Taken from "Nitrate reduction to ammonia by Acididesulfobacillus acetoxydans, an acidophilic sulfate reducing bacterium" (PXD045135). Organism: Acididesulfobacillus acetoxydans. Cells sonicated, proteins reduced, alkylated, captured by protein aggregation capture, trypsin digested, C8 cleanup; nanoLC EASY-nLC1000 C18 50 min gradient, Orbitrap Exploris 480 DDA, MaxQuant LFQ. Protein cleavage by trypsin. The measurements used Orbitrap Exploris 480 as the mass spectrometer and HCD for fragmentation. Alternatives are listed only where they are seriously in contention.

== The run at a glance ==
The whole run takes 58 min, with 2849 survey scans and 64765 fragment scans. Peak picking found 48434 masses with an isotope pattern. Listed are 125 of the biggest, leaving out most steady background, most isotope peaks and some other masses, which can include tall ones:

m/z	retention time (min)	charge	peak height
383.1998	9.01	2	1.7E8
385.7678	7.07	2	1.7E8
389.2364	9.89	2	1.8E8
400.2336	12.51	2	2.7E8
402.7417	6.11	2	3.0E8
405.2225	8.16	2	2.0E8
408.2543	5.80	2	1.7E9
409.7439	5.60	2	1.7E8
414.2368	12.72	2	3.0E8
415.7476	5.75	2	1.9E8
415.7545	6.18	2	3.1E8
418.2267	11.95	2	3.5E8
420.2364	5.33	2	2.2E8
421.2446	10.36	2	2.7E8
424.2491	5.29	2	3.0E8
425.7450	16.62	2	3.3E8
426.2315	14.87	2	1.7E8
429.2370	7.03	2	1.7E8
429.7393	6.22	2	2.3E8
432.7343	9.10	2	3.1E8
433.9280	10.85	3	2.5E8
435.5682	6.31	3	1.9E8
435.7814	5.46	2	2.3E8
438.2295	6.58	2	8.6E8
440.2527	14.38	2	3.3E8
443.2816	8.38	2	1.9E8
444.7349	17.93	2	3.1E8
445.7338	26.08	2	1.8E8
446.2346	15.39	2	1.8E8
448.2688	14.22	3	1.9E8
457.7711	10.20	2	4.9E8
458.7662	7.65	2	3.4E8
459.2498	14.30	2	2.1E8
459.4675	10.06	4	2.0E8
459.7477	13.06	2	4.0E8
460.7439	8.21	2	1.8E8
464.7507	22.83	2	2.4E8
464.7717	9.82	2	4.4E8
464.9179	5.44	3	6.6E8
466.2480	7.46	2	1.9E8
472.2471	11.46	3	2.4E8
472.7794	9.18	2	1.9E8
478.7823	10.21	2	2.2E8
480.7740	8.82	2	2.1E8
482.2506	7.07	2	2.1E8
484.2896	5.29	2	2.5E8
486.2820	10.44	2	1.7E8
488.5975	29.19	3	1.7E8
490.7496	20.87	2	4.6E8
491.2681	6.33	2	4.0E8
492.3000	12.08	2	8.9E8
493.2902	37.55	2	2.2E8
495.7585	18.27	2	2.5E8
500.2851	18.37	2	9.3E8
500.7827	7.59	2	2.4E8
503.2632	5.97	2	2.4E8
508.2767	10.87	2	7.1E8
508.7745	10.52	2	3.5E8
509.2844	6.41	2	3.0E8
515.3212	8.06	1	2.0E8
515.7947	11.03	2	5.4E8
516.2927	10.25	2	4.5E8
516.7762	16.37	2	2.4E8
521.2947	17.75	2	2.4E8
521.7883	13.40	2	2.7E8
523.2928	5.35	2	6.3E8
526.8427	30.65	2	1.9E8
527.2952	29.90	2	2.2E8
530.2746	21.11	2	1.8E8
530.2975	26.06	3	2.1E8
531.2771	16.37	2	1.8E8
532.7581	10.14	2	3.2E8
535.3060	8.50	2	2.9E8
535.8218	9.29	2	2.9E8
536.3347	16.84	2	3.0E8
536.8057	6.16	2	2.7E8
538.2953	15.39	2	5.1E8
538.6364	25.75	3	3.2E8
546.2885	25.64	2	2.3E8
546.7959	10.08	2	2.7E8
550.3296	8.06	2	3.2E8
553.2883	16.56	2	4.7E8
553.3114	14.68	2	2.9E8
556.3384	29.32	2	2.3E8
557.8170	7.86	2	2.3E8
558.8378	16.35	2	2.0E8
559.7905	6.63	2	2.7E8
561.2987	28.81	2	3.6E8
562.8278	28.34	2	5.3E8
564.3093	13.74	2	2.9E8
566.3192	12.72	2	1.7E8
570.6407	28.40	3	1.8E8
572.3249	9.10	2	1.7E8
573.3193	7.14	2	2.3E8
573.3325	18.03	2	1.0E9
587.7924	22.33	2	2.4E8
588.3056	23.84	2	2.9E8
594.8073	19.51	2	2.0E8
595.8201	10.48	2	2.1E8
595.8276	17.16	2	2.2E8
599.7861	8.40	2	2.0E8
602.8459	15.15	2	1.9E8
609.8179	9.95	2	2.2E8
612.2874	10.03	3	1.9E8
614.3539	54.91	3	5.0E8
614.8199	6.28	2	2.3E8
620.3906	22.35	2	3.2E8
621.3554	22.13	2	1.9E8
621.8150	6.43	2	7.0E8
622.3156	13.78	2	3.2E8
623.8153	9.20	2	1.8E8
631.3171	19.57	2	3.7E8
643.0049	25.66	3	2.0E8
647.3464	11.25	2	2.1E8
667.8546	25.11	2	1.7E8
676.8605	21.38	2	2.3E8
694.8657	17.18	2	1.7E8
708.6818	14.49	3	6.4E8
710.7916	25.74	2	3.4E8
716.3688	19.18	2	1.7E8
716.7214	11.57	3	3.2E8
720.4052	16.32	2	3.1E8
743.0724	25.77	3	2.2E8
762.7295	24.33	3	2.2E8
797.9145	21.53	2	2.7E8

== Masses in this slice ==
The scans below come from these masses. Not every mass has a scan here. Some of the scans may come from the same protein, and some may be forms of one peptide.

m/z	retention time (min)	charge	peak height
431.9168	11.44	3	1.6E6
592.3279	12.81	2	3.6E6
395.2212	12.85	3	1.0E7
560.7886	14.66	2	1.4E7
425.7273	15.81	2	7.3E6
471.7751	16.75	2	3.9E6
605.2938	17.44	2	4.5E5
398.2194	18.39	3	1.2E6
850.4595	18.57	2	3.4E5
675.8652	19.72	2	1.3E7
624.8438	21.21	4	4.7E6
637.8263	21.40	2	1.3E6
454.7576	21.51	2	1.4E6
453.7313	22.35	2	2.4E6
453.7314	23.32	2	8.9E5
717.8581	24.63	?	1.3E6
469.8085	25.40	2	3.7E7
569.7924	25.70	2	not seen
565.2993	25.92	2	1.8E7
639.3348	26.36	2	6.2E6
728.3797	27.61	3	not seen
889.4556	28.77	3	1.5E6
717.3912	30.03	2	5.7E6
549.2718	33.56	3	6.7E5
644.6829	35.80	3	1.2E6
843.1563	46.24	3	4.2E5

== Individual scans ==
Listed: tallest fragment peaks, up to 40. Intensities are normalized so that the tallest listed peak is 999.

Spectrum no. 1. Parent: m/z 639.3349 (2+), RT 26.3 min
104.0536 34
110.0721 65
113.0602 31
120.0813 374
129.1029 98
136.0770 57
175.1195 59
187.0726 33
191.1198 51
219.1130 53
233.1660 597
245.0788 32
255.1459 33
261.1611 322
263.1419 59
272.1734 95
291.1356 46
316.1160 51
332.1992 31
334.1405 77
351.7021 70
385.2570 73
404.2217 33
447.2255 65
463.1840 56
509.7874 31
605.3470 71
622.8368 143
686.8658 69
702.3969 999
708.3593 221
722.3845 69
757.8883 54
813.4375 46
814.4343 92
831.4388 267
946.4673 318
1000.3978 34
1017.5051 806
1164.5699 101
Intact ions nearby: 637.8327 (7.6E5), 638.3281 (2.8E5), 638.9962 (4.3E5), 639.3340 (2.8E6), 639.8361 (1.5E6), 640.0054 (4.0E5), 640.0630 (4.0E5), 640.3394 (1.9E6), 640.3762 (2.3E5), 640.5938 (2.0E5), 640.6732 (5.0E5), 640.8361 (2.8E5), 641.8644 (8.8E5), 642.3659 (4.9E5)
Call: LFADEPGYLPR, 0.99
Protein: Glycolate oxidase iron-sulfur subunit (DEACI_0107, A0A8S0WKM8)
Fragment assignments: 175.1195 (y_1), 272.1734 (y_2), 385.2570 (y_3), 605.3470 (y_5), 702.3969 (y_6), 351.7021 (y_6++), 831.4388 (y_7), 946.4673 (y_8), 1017.5051 (y_9), 1164.5699 (y_10), 261.1611 (b_2), 332.1992 (b_3), 447.2255 (b_4), 255.1459 (y_2-NH3), 233.1660 (a_2), 187.0726 (int(AD)), 191.1198 (int(FA-CO)), 219.1130 (int(FA)), 245.0788 (int(DE)), 316.1160 (int(ADE)), 334.1405 (int(FAD)), 463.1840 (int(FADE)), 120.0813 (imm(F)), 136.0770 (imm(Y))

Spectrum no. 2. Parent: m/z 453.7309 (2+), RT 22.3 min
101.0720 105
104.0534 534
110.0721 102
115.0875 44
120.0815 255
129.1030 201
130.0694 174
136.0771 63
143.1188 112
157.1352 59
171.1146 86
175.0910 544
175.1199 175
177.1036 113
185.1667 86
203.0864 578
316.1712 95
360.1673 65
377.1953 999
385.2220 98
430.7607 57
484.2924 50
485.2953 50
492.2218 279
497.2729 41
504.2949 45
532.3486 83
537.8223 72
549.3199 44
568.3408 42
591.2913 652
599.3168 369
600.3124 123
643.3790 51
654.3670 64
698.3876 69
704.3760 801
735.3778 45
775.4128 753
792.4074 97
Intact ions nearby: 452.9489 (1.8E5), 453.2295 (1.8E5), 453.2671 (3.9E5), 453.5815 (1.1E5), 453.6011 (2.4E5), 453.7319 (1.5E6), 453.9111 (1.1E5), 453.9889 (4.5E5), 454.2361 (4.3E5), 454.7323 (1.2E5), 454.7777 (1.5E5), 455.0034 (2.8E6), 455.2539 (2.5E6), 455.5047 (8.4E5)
Call: unknown

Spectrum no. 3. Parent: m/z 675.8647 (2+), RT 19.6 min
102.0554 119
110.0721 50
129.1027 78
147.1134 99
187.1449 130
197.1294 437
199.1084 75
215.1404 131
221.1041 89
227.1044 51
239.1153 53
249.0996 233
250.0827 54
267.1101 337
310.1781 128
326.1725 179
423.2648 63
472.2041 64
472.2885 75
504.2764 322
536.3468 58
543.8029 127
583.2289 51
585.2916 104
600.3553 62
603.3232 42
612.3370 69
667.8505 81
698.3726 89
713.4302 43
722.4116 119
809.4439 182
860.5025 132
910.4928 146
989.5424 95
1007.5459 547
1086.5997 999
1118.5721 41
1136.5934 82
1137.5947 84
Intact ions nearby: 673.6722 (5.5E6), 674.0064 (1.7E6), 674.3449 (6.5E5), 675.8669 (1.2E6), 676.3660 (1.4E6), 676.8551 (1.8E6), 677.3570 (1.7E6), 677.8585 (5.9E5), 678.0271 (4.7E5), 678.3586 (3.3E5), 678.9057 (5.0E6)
Call: LTEPTSGEIIYK, 0.99
Protein: ABC transporter (DEACI_2835, A0A8S0WGT0)
Fragment assignments: 147.1134 (y_1), 310.1781 (y_2), 423.2648 (y_3), 536.3468 (y_4), 722.4116 (y_6), 809.4439 (y_7), 910.4928 (y_8), 1007.5459 (y_9), 504.2764 (y_9++), 1136.5934 (y_10), 215.1404 (b_2), 129.1027 (y_1-H2O), 989.5424 (y_9-H2O), 1118.5721 (y_10-H2O), 197.1294 (b_2-H2O), 326.1725 (b_3-H2O), 187.1449 (a_2), 199.1084 (int(PT)), 227.1044 (int(EP)), 472.2041 (int(PTSGE)), 585.2916 (int(PTSGEI)), 102.0554 (imm(E)), 1137.5947 (y_10 13C)

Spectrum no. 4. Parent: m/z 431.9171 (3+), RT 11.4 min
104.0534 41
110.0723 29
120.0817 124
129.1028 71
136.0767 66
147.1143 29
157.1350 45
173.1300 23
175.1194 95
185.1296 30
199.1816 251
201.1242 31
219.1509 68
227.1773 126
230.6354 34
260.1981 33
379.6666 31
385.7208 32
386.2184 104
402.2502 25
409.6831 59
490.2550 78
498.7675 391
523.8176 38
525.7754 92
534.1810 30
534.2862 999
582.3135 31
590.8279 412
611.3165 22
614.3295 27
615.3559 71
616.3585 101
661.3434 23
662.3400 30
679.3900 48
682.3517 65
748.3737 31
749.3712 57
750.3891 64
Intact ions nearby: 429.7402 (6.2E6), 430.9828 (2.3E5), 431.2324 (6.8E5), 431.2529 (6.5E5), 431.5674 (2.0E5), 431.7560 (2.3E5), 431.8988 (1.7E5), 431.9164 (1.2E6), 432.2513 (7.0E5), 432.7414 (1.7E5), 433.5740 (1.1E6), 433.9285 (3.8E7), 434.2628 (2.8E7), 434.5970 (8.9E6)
Call: LLAPERVEPNR, 0.99
Protein: Phosphate propanoyltransferase (DEACI_0805, A0A8S0XCS4)
Fragment assignments: 175.1194 (y_1), 386.2184 (y_3), 614.3295 (y_5), 385.7208 (y_6++), 498.7675 (y_8++), 534.2862 (y_9++), 590.8279 (y_10++), 227.1773 (b_2), 490.2550 (y_8-NH3++), 525.7754 (y_9-NH3++), 582.3135 (y_10-NH3++), 199.1816 (a_2), 157.1350 (int(LA-CO)), 185.1296 (int(LA)), 611.3165 (int(PERVE))

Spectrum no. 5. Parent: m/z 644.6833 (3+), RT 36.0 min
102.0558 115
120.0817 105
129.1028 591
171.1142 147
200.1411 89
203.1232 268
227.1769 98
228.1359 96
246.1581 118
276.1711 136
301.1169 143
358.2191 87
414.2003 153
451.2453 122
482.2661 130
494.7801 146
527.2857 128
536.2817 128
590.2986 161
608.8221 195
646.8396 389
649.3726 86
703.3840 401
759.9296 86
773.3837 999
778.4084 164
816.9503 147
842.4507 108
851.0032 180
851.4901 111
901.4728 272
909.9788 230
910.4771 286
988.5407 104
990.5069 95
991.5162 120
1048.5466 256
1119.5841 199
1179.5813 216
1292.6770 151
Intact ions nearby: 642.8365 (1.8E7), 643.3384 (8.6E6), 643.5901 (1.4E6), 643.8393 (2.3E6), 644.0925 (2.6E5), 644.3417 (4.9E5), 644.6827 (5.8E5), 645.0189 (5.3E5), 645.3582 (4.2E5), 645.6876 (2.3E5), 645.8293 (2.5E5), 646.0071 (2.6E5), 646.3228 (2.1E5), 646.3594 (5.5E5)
Call: LGENILLMFKPETAEAR, 0.99
Protein: Phosphate propanoyltransferase (DEACI_0805, A0A8S0XCS4)
Fragment assignments: 246.1581 (y_2), 773.3837 (y_7), 901.4728 (y_8), 451.2453 (y_8++), 1048.5466 (y_9), 1179.5813 (y_10), 590.2986 (y_10++), 1292.6770 (y_11), 646.8396 (y_11++), 703.3840 (y_12++), 759.9296 (y_13++), 816.9503 (y_14++), 909.9788 (y_16++), 171.1142 (b_2), 414.2003 (b_4), 527.2857 (b_5), 200.1411 (int(NI-CO)), 227.1769 (int(IL)), 228.1359 (int(NI)), 276.1711 (int(FK)), 301.1169 (int(GEN)), 358.2191 (int(LLM)), 102.0558 (imm(E)), 120.0817 (imm(F)), 910.4771 (y_16++ 13C)

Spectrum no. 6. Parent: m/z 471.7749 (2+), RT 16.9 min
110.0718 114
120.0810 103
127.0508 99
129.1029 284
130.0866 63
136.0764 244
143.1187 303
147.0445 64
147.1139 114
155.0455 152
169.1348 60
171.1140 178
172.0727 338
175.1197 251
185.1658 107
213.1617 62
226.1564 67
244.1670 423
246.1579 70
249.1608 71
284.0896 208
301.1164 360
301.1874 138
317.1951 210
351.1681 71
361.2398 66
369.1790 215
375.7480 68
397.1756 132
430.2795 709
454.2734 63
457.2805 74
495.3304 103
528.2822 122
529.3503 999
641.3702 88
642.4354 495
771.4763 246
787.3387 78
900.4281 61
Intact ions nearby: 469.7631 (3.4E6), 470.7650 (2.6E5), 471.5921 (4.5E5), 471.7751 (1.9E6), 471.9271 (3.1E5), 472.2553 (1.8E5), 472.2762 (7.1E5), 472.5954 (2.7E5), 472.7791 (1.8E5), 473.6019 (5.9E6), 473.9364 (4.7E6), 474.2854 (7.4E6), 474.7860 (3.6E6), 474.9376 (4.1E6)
Call: GNELVLAAR, 0.99
Protein: Glycolate oxidase iron-sulfur subunit (DEACI_0107, A0A8S0WKM8)
Fragment assignments: 175.1197 (y_1), 246.1579 (y_2), 317.1951 (y_3), 430.2795 (y_4), 529.3503 (y_5), 642.4354 (y_6), 771.4763 (y_7), 172.0727 (b_2), 301.1164 (b_3), 155.0455 (b_2-NH3), 284.0896 (b_3-NH3), 397.1756 (b_4-NH3), 185.1658 (int(LV-CO)), 213.1617 (int(LV))

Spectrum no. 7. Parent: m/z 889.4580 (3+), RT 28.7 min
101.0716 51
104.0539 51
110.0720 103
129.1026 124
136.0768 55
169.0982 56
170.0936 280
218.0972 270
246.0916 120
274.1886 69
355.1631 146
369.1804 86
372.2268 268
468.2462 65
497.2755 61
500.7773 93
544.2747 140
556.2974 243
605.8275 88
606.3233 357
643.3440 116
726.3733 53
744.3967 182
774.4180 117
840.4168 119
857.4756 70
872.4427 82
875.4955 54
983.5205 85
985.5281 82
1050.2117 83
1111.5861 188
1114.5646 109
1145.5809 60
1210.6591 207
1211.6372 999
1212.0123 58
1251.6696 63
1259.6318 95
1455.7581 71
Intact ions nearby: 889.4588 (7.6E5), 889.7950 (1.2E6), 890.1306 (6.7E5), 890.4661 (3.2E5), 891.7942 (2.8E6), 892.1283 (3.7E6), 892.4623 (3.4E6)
Call: NMPAAEKPFLEQVPEQITVGDPQK, 0.90
Protein: Glycolate oxidase iron-sulfur subunit (DEACI_0107, A0A8S0WKM8)
Fragment assignments: 372.2268 (y_3), 544.2747 (y_5), 643.3440 (y_6), 744.3967 (y_7), 857.4756 (y_8), 985.5281 (y_9), 1114.5646 (y_10), 1211.6372 (y_11), 606.3233 (y_11++), 246.0916 (b_2), 1455.7581 (b_13), 129.1026 (y_1-H2O), 726.3733 (y_7-H2O), 218.0972 (a_2), 169.0982 (int(PA)), 355.1631 (int(PEQ)), 369.1804 (int(PAAE)), 468.2462 (int(PEQI)), 497.2755 (int(PAAEK)), 101.0716 (imm(Q)), 104.0539 (imm(M))

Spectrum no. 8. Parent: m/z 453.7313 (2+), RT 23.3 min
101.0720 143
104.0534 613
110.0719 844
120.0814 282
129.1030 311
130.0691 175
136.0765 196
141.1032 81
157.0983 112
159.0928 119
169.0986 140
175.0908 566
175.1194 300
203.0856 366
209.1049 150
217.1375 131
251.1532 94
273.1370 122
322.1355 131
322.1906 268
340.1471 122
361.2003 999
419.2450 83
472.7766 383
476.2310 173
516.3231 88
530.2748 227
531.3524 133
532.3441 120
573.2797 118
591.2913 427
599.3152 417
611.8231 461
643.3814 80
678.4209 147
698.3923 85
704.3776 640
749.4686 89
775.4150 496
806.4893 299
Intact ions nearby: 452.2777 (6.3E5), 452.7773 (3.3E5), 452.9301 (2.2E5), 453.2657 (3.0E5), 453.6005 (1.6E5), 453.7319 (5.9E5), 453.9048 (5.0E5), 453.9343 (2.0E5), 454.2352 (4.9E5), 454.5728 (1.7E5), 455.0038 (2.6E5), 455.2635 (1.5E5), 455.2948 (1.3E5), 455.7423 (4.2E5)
Call: MAISIEDK, 0.35
Protein: ABC transporter (DEACI_2835, A0A8S0WGT0), if the peptide is right
Fragment assignments: 591.2913 (y_5), 704.3776 (y_6), 775.4150 (y_7), 203.0856 (b_2), 129.1030 (y_1-H2O), 573.2797 (y_5-H2O), 175.0908 (a_2), 104.0534 (imm(M))

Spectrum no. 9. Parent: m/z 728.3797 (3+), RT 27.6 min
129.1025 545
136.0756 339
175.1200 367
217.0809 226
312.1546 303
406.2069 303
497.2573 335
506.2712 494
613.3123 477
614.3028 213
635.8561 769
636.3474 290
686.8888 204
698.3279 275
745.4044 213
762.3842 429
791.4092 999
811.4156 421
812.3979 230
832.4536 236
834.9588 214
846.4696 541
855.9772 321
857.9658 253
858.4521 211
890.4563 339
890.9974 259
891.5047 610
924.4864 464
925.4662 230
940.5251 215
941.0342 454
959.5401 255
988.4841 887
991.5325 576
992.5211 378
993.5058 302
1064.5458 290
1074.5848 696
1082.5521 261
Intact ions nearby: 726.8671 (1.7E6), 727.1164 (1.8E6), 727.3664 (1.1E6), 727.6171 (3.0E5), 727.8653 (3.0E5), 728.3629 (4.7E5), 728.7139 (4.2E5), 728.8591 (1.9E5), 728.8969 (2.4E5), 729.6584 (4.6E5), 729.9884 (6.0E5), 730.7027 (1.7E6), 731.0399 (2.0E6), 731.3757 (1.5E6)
Call: HPYTQALLSAIPEPQVSGM[+15.9949]K, 0.90
Protein: ABC transporter (DEACI_2835, A0A8S0WGT0)
Fragment assignments: 762.3842 (y_7), 988.4841 (y_9), 698.3279 (b_6), 811.4156 (b_7), 406.2069 (b_7++), 924.4864 (b_8), 506.2712 (b_9++), 1082.5521 (b_10), 129.1025 (y_1-H2O), 993.5058 (b_9-H2O), 497.2573 (b_9-H2O++), 1064.5458 (b_10-H2O), 136.0756 (imm(Y))

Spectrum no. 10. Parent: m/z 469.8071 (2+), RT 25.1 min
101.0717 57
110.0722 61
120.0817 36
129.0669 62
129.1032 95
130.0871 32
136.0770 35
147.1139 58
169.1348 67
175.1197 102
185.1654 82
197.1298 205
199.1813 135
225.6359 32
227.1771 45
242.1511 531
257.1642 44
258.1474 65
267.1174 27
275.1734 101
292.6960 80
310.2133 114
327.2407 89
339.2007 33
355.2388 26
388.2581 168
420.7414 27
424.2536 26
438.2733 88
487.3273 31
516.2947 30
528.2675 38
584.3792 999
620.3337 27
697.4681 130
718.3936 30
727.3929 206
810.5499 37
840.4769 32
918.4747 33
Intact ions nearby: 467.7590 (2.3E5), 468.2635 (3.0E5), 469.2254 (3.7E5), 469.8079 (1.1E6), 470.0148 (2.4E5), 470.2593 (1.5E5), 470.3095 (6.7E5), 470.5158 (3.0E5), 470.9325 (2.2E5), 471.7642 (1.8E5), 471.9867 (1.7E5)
Call: GALIPVLQK, 0.99
Protein: NADH-quinone oxidoreductase subunit E-like (DEACI_0616, A0A8S0WX46)
Fragment assignments: 147.1139 (y_1), 275.1734 (y_2), 388.2581 (y_3), 487.3273 (y_4), 584.3792 (y_5), 292.6960 (y_5++), 697.4681 (y_6), 810.5499 (y_7), 129.0669 (b_2), 242.1511 (b_3), 355.2388 (b_4), 129.1032 (y_1-H2O), 130.0871 (y_1-NH3), 257.1642 (y_2-H2O), 258.1474 (y_2-NH3), 101.0717 (a_2), 327.2407 (a_4), 169.1348 (int(PV-CO)), 197.1298 (int(PV)), 199.1813 (int(LI-CO)), 227.1771 (int(LI)), 310.2133 (int(IPV)), 438.2733 (int(PVLQ))

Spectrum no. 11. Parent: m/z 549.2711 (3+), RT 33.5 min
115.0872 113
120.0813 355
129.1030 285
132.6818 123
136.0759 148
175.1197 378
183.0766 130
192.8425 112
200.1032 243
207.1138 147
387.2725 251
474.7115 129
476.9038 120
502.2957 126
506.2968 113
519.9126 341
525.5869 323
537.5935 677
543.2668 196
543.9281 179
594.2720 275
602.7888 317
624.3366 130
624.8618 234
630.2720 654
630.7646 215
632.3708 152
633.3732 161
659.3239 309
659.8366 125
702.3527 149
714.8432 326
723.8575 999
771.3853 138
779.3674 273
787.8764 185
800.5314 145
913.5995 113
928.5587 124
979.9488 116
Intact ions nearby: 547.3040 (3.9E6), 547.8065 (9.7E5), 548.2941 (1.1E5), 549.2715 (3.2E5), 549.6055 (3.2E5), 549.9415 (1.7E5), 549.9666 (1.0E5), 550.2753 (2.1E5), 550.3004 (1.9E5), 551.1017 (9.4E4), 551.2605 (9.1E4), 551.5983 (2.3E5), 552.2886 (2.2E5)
Call: AQEIYGYLPADVLR + a calcium ion in place of two protons (+37.947 Da) (site open), 0.40
Protein: NADH-quinone oxidoreductase subunit E-like (DEACI_0616, A0A8S0WX46), if the peptide is right
Fragment assignments: 175.1197 (y_1), 387.2725 (y_3), 602.7888 (y_10++), 659.3239 (y_11++), 723.8575 (y_12++), 787.8764 (y_13++), 525.5869 (y_13+++), 200.1032 (b_2), 594.2720 (y_10-NH3++), 714.8432 (y_12-H2O++), 779.3674 (y_13-NH3++), 183.0766 (b_2-NH3), 543.2668 (precursor-H2O+++), 136.0759 (imm(Y))

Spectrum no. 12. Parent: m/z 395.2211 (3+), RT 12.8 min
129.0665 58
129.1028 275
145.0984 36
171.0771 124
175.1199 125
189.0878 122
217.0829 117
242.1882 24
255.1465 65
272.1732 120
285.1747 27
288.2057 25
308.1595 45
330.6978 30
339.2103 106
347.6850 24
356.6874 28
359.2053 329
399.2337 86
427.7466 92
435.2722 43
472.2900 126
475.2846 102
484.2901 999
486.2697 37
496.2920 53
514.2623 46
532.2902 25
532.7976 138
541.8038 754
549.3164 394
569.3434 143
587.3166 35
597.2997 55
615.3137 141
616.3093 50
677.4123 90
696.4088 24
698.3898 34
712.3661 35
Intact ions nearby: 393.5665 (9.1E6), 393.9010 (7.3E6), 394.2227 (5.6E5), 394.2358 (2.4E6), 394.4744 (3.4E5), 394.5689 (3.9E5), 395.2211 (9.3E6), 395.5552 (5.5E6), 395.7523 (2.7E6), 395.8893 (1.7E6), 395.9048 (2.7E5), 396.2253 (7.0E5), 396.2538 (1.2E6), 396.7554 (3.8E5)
Call: TDLREPLSPR, 0.99
Protein: Glycolate oxidase iron-sulfur subunit (DEACI_0107, A0A8S0WKM8)
Fragment assignments: 175.1199 (y_1), 272.1732 (y_2), 359.2053 (y_3), 472.2900 (y_4), 569.3434 (y_5), 285.1747 (y_5++), 698.3898 (y_6), 427.7466 (y_7++), 484.2901 (y_8++), 541.8038 (y_9++), 217.0829 (b_2), 486.2697 (b_4), 615.3137 (b_5), 308.1595 (b_5++), 712.3661 (b_6), 356.6874 (b_6++), 255.1465 (y_2-NH3), 475.2846 (y_8-H2O++), 532.7976 (y_9-H2O++), 597.2997 (b_5-H2O), 347.6850 (b_6-H2O++), 189.0878 (a_2), 587.3166 (a_5), 399.2337 (int(LRE)), 496.2920 (int(LREP)), 514.2623 (int(DLRE))

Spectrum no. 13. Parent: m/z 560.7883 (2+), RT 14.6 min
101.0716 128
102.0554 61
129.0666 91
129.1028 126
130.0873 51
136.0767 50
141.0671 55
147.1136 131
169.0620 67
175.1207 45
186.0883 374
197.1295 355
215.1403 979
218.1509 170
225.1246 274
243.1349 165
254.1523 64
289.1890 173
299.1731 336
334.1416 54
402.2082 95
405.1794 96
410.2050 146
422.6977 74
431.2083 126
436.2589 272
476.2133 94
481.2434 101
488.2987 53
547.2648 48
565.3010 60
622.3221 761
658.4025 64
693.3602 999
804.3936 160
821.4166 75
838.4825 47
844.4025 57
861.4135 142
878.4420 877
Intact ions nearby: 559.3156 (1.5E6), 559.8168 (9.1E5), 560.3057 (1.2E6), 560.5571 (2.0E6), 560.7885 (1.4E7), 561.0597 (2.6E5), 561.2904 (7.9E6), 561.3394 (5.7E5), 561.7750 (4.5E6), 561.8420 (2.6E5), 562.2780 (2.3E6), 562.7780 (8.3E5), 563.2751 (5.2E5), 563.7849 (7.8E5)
Call: ELGQAGEFAAK, 0.99
Protein: Phosphate propanoyltransferase (DEACI_0805, A0A8S0XCS4)
Fragment assignments: 147.1136 (y_1), 218.1509 (y_2), 289.1890 (y_3), 436.2589 (y_4), 565.3010 (y_5), 622.3221 (y_6), 693.3602 (y_7), 821.4166 (y_8), 878.4420 (y_9), 243.1349 (b_2), 129.1028 (y_1-H2O), 130.0873 (y_1-NH3), 804.3936 (y_8-NH3), 402.2082 (y_8-H2O++), 861.4135 (y_9-NH3), 431.2083 (y_9-NH3++), 225.1246 (b_2-H2O), 410.2050 (b_4-H2O), 481.2434 (b_5-H2O), 102.0554 (a_1), 215.1403 (a_2), 129.0666 (int(AG)), 186.0883 (int(GQ)), 299.1731 (int(LGQ)), 334.1416 (int(GEF)), 405.1794 (int(AGEF)), 101.0716 (imm(Q))

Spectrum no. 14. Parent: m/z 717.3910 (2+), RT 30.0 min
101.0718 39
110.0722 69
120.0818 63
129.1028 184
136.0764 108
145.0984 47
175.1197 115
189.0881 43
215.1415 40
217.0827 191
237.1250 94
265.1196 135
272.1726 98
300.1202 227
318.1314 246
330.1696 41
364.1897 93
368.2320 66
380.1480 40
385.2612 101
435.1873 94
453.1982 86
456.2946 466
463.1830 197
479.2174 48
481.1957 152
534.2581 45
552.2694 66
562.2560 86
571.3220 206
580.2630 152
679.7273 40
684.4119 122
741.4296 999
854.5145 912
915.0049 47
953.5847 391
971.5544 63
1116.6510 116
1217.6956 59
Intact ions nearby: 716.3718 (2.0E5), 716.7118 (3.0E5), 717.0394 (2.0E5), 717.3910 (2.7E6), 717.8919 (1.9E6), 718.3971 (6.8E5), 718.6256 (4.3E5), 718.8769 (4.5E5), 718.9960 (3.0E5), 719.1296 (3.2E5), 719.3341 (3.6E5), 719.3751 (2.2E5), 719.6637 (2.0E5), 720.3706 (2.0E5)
Call: TDTYVLGIDAPLR, 0.99
Protein: Phosphate propanoyltransferase (DEACI_0805, A0A8S0XCS4)
Fragment assignments: 175.1197 (y_1), 385.2612 (y_3), 456.2946 (y_4), 571.3220 (y_5), 684.4119 (y_6), 741.4296 (y_7), 854.5145 (y_8), 953.5847 (y_9), 1116.6510 (y_10), 1217.6956 (y_11), 217.0827 (b_2), 318.1314 (b_3), 481.1957 (b_4), 580.2630 (b_5), 368.2320 (y_3-NH3), 300.1202 (b_3-H2O), 463.1830 (b_4-H2O), 562.2560 (b_5-H2O), 189.0881 (a_2), 453.1982 (a_4), 552.2694 (a_5), 237.1250 (int(TY-CO)), 265.1196 (int(TY)), 364.1897 (int(TYV)), 380.1480 (int(DTY)), 479.2174 (int(DTYV)), 136.0764 (imm(Y))

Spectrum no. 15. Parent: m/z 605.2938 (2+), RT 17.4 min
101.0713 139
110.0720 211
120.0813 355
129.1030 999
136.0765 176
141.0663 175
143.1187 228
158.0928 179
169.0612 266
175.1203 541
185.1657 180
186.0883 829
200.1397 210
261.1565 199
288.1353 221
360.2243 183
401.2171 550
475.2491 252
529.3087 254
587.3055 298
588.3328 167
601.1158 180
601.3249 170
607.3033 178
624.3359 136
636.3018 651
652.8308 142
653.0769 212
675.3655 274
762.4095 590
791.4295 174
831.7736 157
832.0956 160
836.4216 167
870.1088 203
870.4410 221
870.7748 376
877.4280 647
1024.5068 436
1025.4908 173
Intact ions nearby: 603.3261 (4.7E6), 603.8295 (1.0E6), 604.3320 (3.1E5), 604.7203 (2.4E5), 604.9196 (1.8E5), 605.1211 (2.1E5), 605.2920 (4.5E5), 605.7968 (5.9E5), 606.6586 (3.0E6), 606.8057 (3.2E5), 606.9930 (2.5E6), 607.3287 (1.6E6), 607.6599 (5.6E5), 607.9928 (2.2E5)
Call: ANFDSSLDVNK, 0.99
Protein: Phosphate propanoyltransferase (DEACI_0805, A0A8S0XCS4)
Fragment assignments: 261.1565 (y_2), 360.2243 (y_3), 475.2491 (y_4), 588.3328 (y_5), 675.3655 (y_6), 762.4095 (y_7), 877.4280 (y_8), 1024.5068 (y_9), 186.0883 (b_2), 129.1030 (y_1-H2O), 169.0612 (b_2-NH3), 158.0928 (a_2), 120.0813 (imm(F))

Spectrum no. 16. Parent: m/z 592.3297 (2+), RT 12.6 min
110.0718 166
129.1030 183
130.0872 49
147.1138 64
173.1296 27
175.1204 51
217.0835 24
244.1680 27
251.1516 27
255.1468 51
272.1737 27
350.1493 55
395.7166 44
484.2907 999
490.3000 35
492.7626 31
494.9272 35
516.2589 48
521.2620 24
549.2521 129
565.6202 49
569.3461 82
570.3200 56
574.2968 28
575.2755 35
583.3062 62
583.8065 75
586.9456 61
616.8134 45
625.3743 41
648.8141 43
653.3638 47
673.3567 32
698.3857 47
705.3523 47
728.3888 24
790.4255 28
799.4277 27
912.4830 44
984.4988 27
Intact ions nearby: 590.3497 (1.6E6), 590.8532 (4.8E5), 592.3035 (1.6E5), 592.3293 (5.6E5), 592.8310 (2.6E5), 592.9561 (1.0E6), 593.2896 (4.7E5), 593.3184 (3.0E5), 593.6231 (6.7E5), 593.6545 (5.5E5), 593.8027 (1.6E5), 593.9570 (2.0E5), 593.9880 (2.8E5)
The same neutral mass as scan 12, in a different charge state and at about the same time. The peaks in common include scan 12's b_2, y_1, y_2, y_5, y_6 and y_8++.
Call: TDLREPLSPR, 0.99
Protein: Glycolate oxidase iron-sulfur subunit (DEACI_0107, A0A8S0WKM8)
Fragment assignments: 175.1204 (y_1), 272.1737 (y_2), 569.3461 (y_5), 698.3857 (y_6), 484.2907 (y_8++), 217.0835 (b_2), 912.4830 (b_8), 255.1468 (y_2-NH3)

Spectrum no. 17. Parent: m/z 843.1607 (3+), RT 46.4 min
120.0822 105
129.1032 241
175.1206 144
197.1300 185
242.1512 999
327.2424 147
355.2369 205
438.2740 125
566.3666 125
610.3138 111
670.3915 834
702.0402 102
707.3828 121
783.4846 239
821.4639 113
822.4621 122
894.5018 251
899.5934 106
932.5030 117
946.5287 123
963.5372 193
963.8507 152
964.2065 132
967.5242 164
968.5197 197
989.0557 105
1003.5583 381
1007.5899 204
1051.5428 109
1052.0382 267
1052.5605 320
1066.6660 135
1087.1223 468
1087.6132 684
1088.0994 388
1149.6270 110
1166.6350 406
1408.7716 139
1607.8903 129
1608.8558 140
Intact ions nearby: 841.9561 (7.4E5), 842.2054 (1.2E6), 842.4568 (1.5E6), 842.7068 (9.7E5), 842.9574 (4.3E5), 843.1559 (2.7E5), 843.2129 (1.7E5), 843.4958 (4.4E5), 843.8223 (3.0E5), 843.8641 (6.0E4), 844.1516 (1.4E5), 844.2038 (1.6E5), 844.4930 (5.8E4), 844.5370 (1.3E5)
Relative to scan 10, the neutral mass is about 1588.86 Da heavier. Shared peaks include that scan's b_3 and b_4. Shifted by that mass, divided by the ion's charge: scan 10's y_5++ to 1087.1223 (y_19++ here).
Call: GALIPVLQKAQEIYGYLPADVLR, 0.90
Protein: NADH-quinone oxidoreductase subunit E-like (DEACI_0616, A0A8S0WX46)
Fragment assignments: 175.1206 (y_1), 670.3915 (y_6), 783.4846 (y_7), 946.5287 (y_8), 1003.5583 (y_9), 1166.6350 (y_10), 1408.7716 (y_12), 932.5030 (y_16++), 989.0557 (y_17++), 1087.1223 (y_19++), 242.1512 (b_3), 355.2369 (b_4), 1149.6270 (y_10-NH3), 327.2424 (a_4), 197.1300 (int(PV)), 438.2740 (int(PVLQ))

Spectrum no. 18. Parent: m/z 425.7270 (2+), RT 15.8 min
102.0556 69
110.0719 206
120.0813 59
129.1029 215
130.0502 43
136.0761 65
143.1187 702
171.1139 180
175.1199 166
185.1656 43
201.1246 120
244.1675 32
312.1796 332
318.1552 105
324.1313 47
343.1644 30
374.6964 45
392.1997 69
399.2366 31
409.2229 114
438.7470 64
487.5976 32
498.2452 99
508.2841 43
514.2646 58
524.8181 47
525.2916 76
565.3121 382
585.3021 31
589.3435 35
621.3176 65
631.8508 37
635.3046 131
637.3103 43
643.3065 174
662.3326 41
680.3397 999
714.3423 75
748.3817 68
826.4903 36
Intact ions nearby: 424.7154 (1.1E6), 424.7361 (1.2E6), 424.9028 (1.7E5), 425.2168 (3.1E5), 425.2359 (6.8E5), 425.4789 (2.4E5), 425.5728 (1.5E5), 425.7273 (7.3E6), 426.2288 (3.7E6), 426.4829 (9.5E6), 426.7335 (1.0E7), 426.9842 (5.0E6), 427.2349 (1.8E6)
Call: AVDGVSFR, 0.99
Protein: ABC transporter (DEACI_2835, A0A8S0WGT0)
Fragment assignments: 175.1199 (y_1), 409.2229 (y_3), 565.3121 (y_5), 680.3397 (y_6), 171.1139 (b_2), 343.1644 (b_4), 662.3326 (y_6-H2O), 143.1187 (a_2), 120.0813 (imm(F))

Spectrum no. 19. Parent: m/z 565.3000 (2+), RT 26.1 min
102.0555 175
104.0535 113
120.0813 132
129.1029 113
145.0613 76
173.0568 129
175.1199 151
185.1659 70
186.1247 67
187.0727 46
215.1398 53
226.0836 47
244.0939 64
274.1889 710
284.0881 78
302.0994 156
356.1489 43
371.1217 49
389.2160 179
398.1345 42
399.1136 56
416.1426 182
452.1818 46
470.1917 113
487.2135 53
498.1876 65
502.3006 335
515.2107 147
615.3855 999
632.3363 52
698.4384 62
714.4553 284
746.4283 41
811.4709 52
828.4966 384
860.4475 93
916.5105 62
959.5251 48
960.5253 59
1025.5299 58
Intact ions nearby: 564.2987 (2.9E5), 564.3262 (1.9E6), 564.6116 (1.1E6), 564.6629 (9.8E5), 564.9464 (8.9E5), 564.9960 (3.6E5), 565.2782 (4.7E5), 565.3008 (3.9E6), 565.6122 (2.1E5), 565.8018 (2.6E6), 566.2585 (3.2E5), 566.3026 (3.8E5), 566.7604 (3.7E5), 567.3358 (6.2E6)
Call: DGENVLLDVR, 0.99
Protein: ABC transporter (DEACI_2835, A0A8S0WGT0)
Fragment assignments: 175.1199 (y_1), 274.1889 (y_2), 389.2160 (y_3), 502.3006 (y_4), 615.3855 (y_5), 714.4553 (y_6), 828.4966 (y_7), 173.0568 (b_2), 302.0994 (b_3), 416.1426 (b_4), 515.2107 (b_5), 811.4709 (y_7-NH3), 284.0881 (b_3-H2O), 398.1345 (b_4-H2O), 399.1136 (b_4-NH3), 498.1876 (b_5-NH3), 145.0613 (a_2), 487.2135 (a_5), 187.0727 (int(GE)), 226.0836 (int(EN-H2O)), 244.0939 (int(EN)), 102.0555 (imm(E))

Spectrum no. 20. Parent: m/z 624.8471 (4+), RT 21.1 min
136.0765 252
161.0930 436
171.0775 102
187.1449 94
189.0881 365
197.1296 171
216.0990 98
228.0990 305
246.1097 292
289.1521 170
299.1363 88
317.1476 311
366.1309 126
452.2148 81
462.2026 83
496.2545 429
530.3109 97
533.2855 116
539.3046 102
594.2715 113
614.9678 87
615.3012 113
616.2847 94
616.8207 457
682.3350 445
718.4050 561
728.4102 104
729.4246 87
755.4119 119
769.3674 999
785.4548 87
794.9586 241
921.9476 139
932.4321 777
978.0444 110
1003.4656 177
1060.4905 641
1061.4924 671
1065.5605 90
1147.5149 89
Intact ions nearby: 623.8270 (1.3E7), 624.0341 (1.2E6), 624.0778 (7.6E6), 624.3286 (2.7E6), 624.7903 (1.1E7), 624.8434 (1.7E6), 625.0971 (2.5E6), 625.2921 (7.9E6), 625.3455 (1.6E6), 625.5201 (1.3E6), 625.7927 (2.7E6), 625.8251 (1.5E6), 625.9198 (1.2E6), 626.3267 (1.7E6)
Call: LTEPTSGEIIYKGQHLEKLSPR, 0.60
Protein: ABC transporter (DEACI_2835, A0A8S0WGT0), if the peptide is right
Fragment assignments: 729.4246 (y_6), 728.4102 (y_12++), 978.0444 (y_17++), 718.4050 (y_19+++), 197.1296 (b_2-H2O), 187.1449 (a_2), 136.0765 (imm(Y))
Looks chimeric with: TSGAYSWGTYR (2+, m/z 624.79): 189.0881 (b_2), 246.1097 (b_3), 317.1476 (b_4), 496.2545 (y_4), 682.3350 (y_5), 769.3674 (y_6), 932.4321 (y_7), 1003.4656 (y_8), 1060.4905 (y_9), 1147.5149 (y_10)

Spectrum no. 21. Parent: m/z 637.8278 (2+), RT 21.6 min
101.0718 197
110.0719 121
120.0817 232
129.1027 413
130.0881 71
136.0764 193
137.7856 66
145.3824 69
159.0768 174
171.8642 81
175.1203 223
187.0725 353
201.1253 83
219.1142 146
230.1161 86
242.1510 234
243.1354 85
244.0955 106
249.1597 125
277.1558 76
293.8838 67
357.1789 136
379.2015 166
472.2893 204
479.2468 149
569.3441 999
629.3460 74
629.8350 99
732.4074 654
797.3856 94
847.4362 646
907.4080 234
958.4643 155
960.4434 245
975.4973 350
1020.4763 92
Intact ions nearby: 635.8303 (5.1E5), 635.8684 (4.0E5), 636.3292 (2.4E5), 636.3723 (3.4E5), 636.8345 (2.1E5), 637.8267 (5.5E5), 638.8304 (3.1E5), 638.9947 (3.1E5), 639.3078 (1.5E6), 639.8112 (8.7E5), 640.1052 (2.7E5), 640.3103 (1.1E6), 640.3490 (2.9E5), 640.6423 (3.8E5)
Call: DALQDYPPSIR, 0.99
Protein: ABC transporter periplasmic binding domain protein (DEACI_4106, A0A8S0VYQ6)
Fragment assignments: 175.1203 (y_1), 472.2893 (y_4), 569.3441 (y_5), 732.4074 (y_6), 847.4362 (y_7), 975.4973 (y_8), 187.0725 (b_2), 958.4643 (y_8-NH3), 479.2468 (y_8-H2O++), 159.0768 (a_2), 201.1253 (int(SI)), 242.1510 (int(LQ)), 244.0955 (int(QD)), 357.1789 (int(LQD)), 101.0718 (imm(Q)), 136.0764 (imm(Y))

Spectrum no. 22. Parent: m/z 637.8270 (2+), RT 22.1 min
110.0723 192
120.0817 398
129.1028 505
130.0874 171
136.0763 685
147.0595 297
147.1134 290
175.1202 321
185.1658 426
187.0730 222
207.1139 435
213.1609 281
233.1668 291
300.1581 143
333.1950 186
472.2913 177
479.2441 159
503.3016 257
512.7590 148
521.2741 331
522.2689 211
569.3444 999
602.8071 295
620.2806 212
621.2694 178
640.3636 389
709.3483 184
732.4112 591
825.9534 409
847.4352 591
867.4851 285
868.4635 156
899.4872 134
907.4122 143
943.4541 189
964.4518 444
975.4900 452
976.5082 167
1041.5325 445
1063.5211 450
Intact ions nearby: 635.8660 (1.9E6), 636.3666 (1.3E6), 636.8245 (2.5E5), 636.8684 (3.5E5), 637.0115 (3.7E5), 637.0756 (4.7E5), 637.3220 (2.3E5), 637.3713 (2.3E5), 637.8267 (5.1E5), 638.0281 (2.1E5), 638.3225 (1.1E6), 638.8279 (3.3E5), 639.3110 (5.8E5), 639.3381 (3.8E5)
Same precursor as scan 21 and at about the same time. Recurring here: scan 21's b_2, y_1, y_4, y_5, y_6, y_7 and y_8.
Call: DALQDYPPSIR, 0.99
Protein: ABC transporter periplasmic binding domain protein (DEACI_4106, A0A8S0VYQ6)
Fragment assignments: 175.1202 (y_1), 472.2913 (y_4), 569.3444 (y_5), 732.4112 (y_6), 847.4352 (y_7), 975.4900 (y_8), 187.0730 (b_2), 300.1581 (b_3), 479.2441 (y_8-H2O++), 136.0763 (imm(Y))

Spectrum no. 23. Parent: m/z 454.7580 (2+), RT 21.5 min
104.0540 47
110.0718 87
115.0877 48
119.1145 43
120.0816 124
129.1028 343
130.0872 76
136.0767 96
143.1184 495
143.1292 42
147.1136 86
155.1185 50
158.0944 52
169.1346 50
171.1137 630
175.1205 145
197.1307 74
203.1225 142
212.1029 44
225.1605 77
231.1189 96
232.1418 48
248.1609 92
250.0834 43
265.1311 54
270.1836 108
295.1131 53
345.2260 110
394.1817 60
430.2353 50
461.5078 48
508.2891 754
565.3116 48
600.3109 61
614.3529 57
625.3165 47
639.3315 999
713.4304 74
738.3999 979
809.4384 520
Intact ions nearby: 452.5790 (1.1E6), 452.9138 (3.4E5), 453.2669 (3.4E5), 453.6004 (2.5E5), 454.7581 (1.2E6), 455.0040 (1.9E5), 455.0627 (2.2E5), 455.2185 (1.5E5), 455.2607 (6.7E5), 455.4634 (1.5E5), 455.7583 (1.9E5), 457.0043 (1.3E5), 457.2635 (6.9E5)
Call: VAVMYLGR, 0.99
Protein: ABC transporter (DEACI_2835, A0A8S0WGT0)
Fragment assignments: 175.1205 (y_1), 232.1418 (y_2), 345.2260 (y_3), 508.2891 (y_4), 639.3315 (y_5), 738.3999 (y_6), 809.4384 (y_7), 171.1137 (b_2), 270.1836 (b_3), 158.0944 (y_1-NH3), 143.1184 (a_2), 203.1225 (int(VM-CO)), 231.1189 (int(VM)), 295.1131 (int(MY)), 394.1817 (int(VMY)), 104.0540 (imm(M)), 136.0767 (imm(Y))

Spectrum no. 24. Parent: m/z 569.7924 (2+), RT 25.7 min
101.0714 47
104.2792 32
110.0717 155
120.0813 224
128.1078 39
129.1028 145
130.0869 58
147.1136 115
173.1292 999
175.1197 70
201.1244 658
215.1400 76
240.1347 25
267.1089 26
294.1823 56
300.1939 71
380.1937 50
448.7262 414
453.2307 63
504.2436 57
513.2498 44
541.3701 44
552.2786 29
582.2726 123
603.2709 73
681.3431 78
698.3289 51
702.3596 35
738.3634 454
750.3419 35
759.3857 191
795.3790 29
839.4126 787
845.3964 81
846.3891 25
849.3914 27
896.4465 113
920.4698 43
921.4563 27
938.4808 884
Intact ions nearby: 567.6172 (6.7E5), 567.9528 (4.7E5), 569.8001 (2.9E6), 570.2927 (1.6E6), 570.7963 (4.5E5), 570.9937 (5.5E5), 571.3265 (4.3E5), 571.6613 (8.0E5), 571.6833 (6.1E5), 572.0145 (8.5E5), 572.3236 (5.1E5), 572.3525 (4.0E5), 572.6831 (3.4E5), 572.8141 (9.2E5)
Call: LEHGFNFFK, 0.99
Protein: Glycolate oxidase iron-sulfur subunit (DEACI_0107, A0A8S0WKM8)
Fragment assignments: 147.1136 (y_1), 294.1823 (y_2), 702.3596 (y_5), 759.3857 (y_6), 896.4465 (y_7), 448.7262 (y_7++), 513.2498 (y_8++), 380.1937 (b_3), 698.3289 (b_6), 845.3964 (b_7), 129.1028 (y_1-H2O), 130.0869 (y_1-NH3), 504.2436 (y_8-H2O++), 215.1400 (a_2), 110.0717 (imm(H)), 120.0813 (imm(F))
Looks chimeric with: TVVTGVEMFR (2+, m/z 569.80): 175.1197 (y_1), 201.1244 (b_2), 300.1939 (b_3), 453.2307 (y_3), 582.2726 (y_4), 681.3431 (y_5), 738.3634 (y_6), 839.4126 (y_7), 938.4808 (y_8)

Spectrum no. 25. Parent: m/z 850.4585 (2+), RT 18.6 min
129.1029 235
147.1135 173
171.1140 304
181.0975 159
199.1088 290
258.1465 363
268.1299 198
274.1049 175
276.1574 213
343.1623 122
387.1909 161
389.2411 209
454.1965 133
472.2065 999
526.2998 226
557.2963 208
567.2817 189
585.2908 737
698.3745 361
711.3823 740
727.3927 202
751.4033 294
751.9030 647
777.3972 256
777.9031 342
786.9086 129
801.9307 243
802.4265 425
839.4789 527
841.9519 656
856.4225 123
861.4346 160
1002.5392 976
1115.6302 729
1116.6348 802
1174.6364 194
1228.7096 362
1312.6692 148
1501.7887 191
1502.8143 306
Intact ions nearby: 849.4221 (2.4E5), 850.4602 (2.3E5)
Call: PTSGEIIYKGQHLEK, 0.99
Protein: ABC transporter (DEACI_2835, A0A8S0WGT0)
Fragment assignments: 147.1135 (y_1), 276.1574 (y_2), 389.2411 (y_3), 526.2998 (y_4), 711.3823 (y_6), 839.4789 (y_7), 1002.5392 (y_8), 1115.6302 (y_9), 1228.7096 (y_10), 751.4033 (y_13++), 801.9307 (y_14++), 199.1088 (b_2), 343.1623 (b_4), 472.2065 (b_5), 585.2908 (b_6), 698.3745 (b_7), 861.4346 (b_8), 777.3972 (b_14++), 129.1029 (y_1-H2O), 181.0975 (b_2-H2O), 268.1299 (b_3-H2O), 454.1965 (b_5-H2O), 567.2817 (b_6-H2O), 171.1140 (a_2), 258.1465 (a_3), 557.2963 (a_6), 841.9519 (precursor-NH3++), 274.1049 (int(SGE)), 387.1909 (int(SGEI)), 777.9031 (b_14++ 13C), 802.4265 (y_14++ 13C), 1116.6348 (y_9 13C)

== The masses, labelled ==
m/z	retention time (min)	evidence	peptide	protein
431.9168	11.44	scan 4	LLAPERVEPNR	Phosphate propanoyltransferase (A0A8S0XCS4)
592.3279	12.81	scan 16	TDLREPLSPR	Glycolate oxidase iron-sulfur subunit (A0A8S0WKM8)
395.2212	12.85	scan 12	TDLREPLSPR	Glycolate oxidase iron-sulfur subunit (A0A8S0WKM8)
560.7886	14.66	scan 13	ELGQAGEFAAK	Phosphate propanoyltransferase (A0A8S0XCS4)
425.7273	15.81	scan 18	AVDGVSFR	ABC transporter (A0A8S0WGT0)
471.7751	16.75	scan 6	GNELVLAAR	Glycolate oxidase iron-sulfur subunit (A0A8S0WKM8)
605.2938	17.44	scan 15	ANFDSSLDVNK	Phosphate propanoyltransferase (A0A8S0XCS4)
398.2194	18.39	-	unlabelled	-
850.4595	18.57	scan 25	PTSGEIIYKGQHLEK	ABC transporter (A0A8S0WGT0)
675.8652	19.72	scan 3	LTEPTSGEIIYK	ABC transporter (A0A8S0WGT0)
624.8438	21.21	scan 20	LTEPTSGEIIYKGQHLEKLSPR (uncertain)	ABC transporter (A0A8S0WGT0), if the peptide is right
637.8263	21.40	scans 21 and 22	DALQDYPPSIR	ABC transporter periplasmic binding domain protein (A0A8S0VYQ6)
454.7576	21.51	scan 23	VAVMYLGR	ABC transporter (A0A8S0WGT0)
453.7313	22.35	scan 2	unlabelled	-
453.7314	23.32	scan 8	MAISIEDK (only a guess)	ABC transporter (A0A8S0WGT0), if the peptide is right
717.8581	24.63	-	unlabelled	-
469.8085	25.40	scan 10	GALIPVLQK	NADH-quinone oxidoreductase subunit E-like (A0A8S0WX46)
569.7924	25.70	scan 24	LEHGFNFFK	Glycolate oxidase iron-sulfur subunit (A0A8S0WKM8)
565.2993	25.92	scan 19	DGENVLLDVR	ABC transporter (A0A8S0WGT0)
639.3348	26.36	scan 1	LFADEPGYLPR	Glycolate oxidase iron-sulfur subunit (A0A8S0WKM8)
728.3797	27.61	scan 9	HPYTQALLSAIPEPQVSGM[+15.9949]K	ABC transporter (A0A8S0WGT0)
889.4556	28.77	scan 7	NMPAAEKPFLEQVPEQITVGDPQK	Glycolate oxidase iron-sulfur subunit (A0A8S0WKM8)
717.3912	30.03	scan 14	TDTYVLGIDAPLR	Phosphate propanoyltransferase (A0A8S0XCS4)
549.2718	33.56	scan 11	AQEIYGYLPADVLR plus a calcium ion in place of two protons (+37.947 Da), site not determined (only a guess)	NADH-quinone oxidoreductase subunit E-like (A0A8S0WX46), if the peptide is right
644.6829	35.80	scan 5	LGENILLMFKPETAEAR	Phosphate propanoyltransferase (A0A8S0XCS4)
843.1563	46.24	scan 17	GALIPVLQKAQEIYGYLPADVLR	NADH-quinone oxidoreductase subunit E-like (A0A8S0WX46)

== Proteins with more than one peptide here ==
- Scans 1, 6, 7, 12, 16 and 24: 5 peptides of Glycolate oxidase iron-sulfur subunit (DEACI_0107, A0A8S0WKM8). These scans cover residues 29-38, 81-89, 116-124, 147-170 and 261-271 of its 415 residues.
- Scans 3, 9, 18, 19, 23 and 25: 6 peptides of ABC transporter (DEACI_2835, A0A8S0WGT0). These scans cover residues 16-25, 47-54, 81-98, 242-249 and 265-284 of its 339 residues. Scans 8 and 20 may belong here too.
- Scans 4, 5, 13, 14 and 15: 5 peptides of Phosphate propanoyltransferase (DEACI_0805, A0A8S0XCS4). These scans cover residues 3-13, 55-65, 97-109, 267-277 and 380-396 of its 413 residues.
- Scans 10 and 17: 2 peptides of NADH-quinone oxidoreductase subunit E-like (DEACI_0616, A0A8S0WX46). These scans cover residues 28-50 of its 160 residues. Scan 11 may belong here too.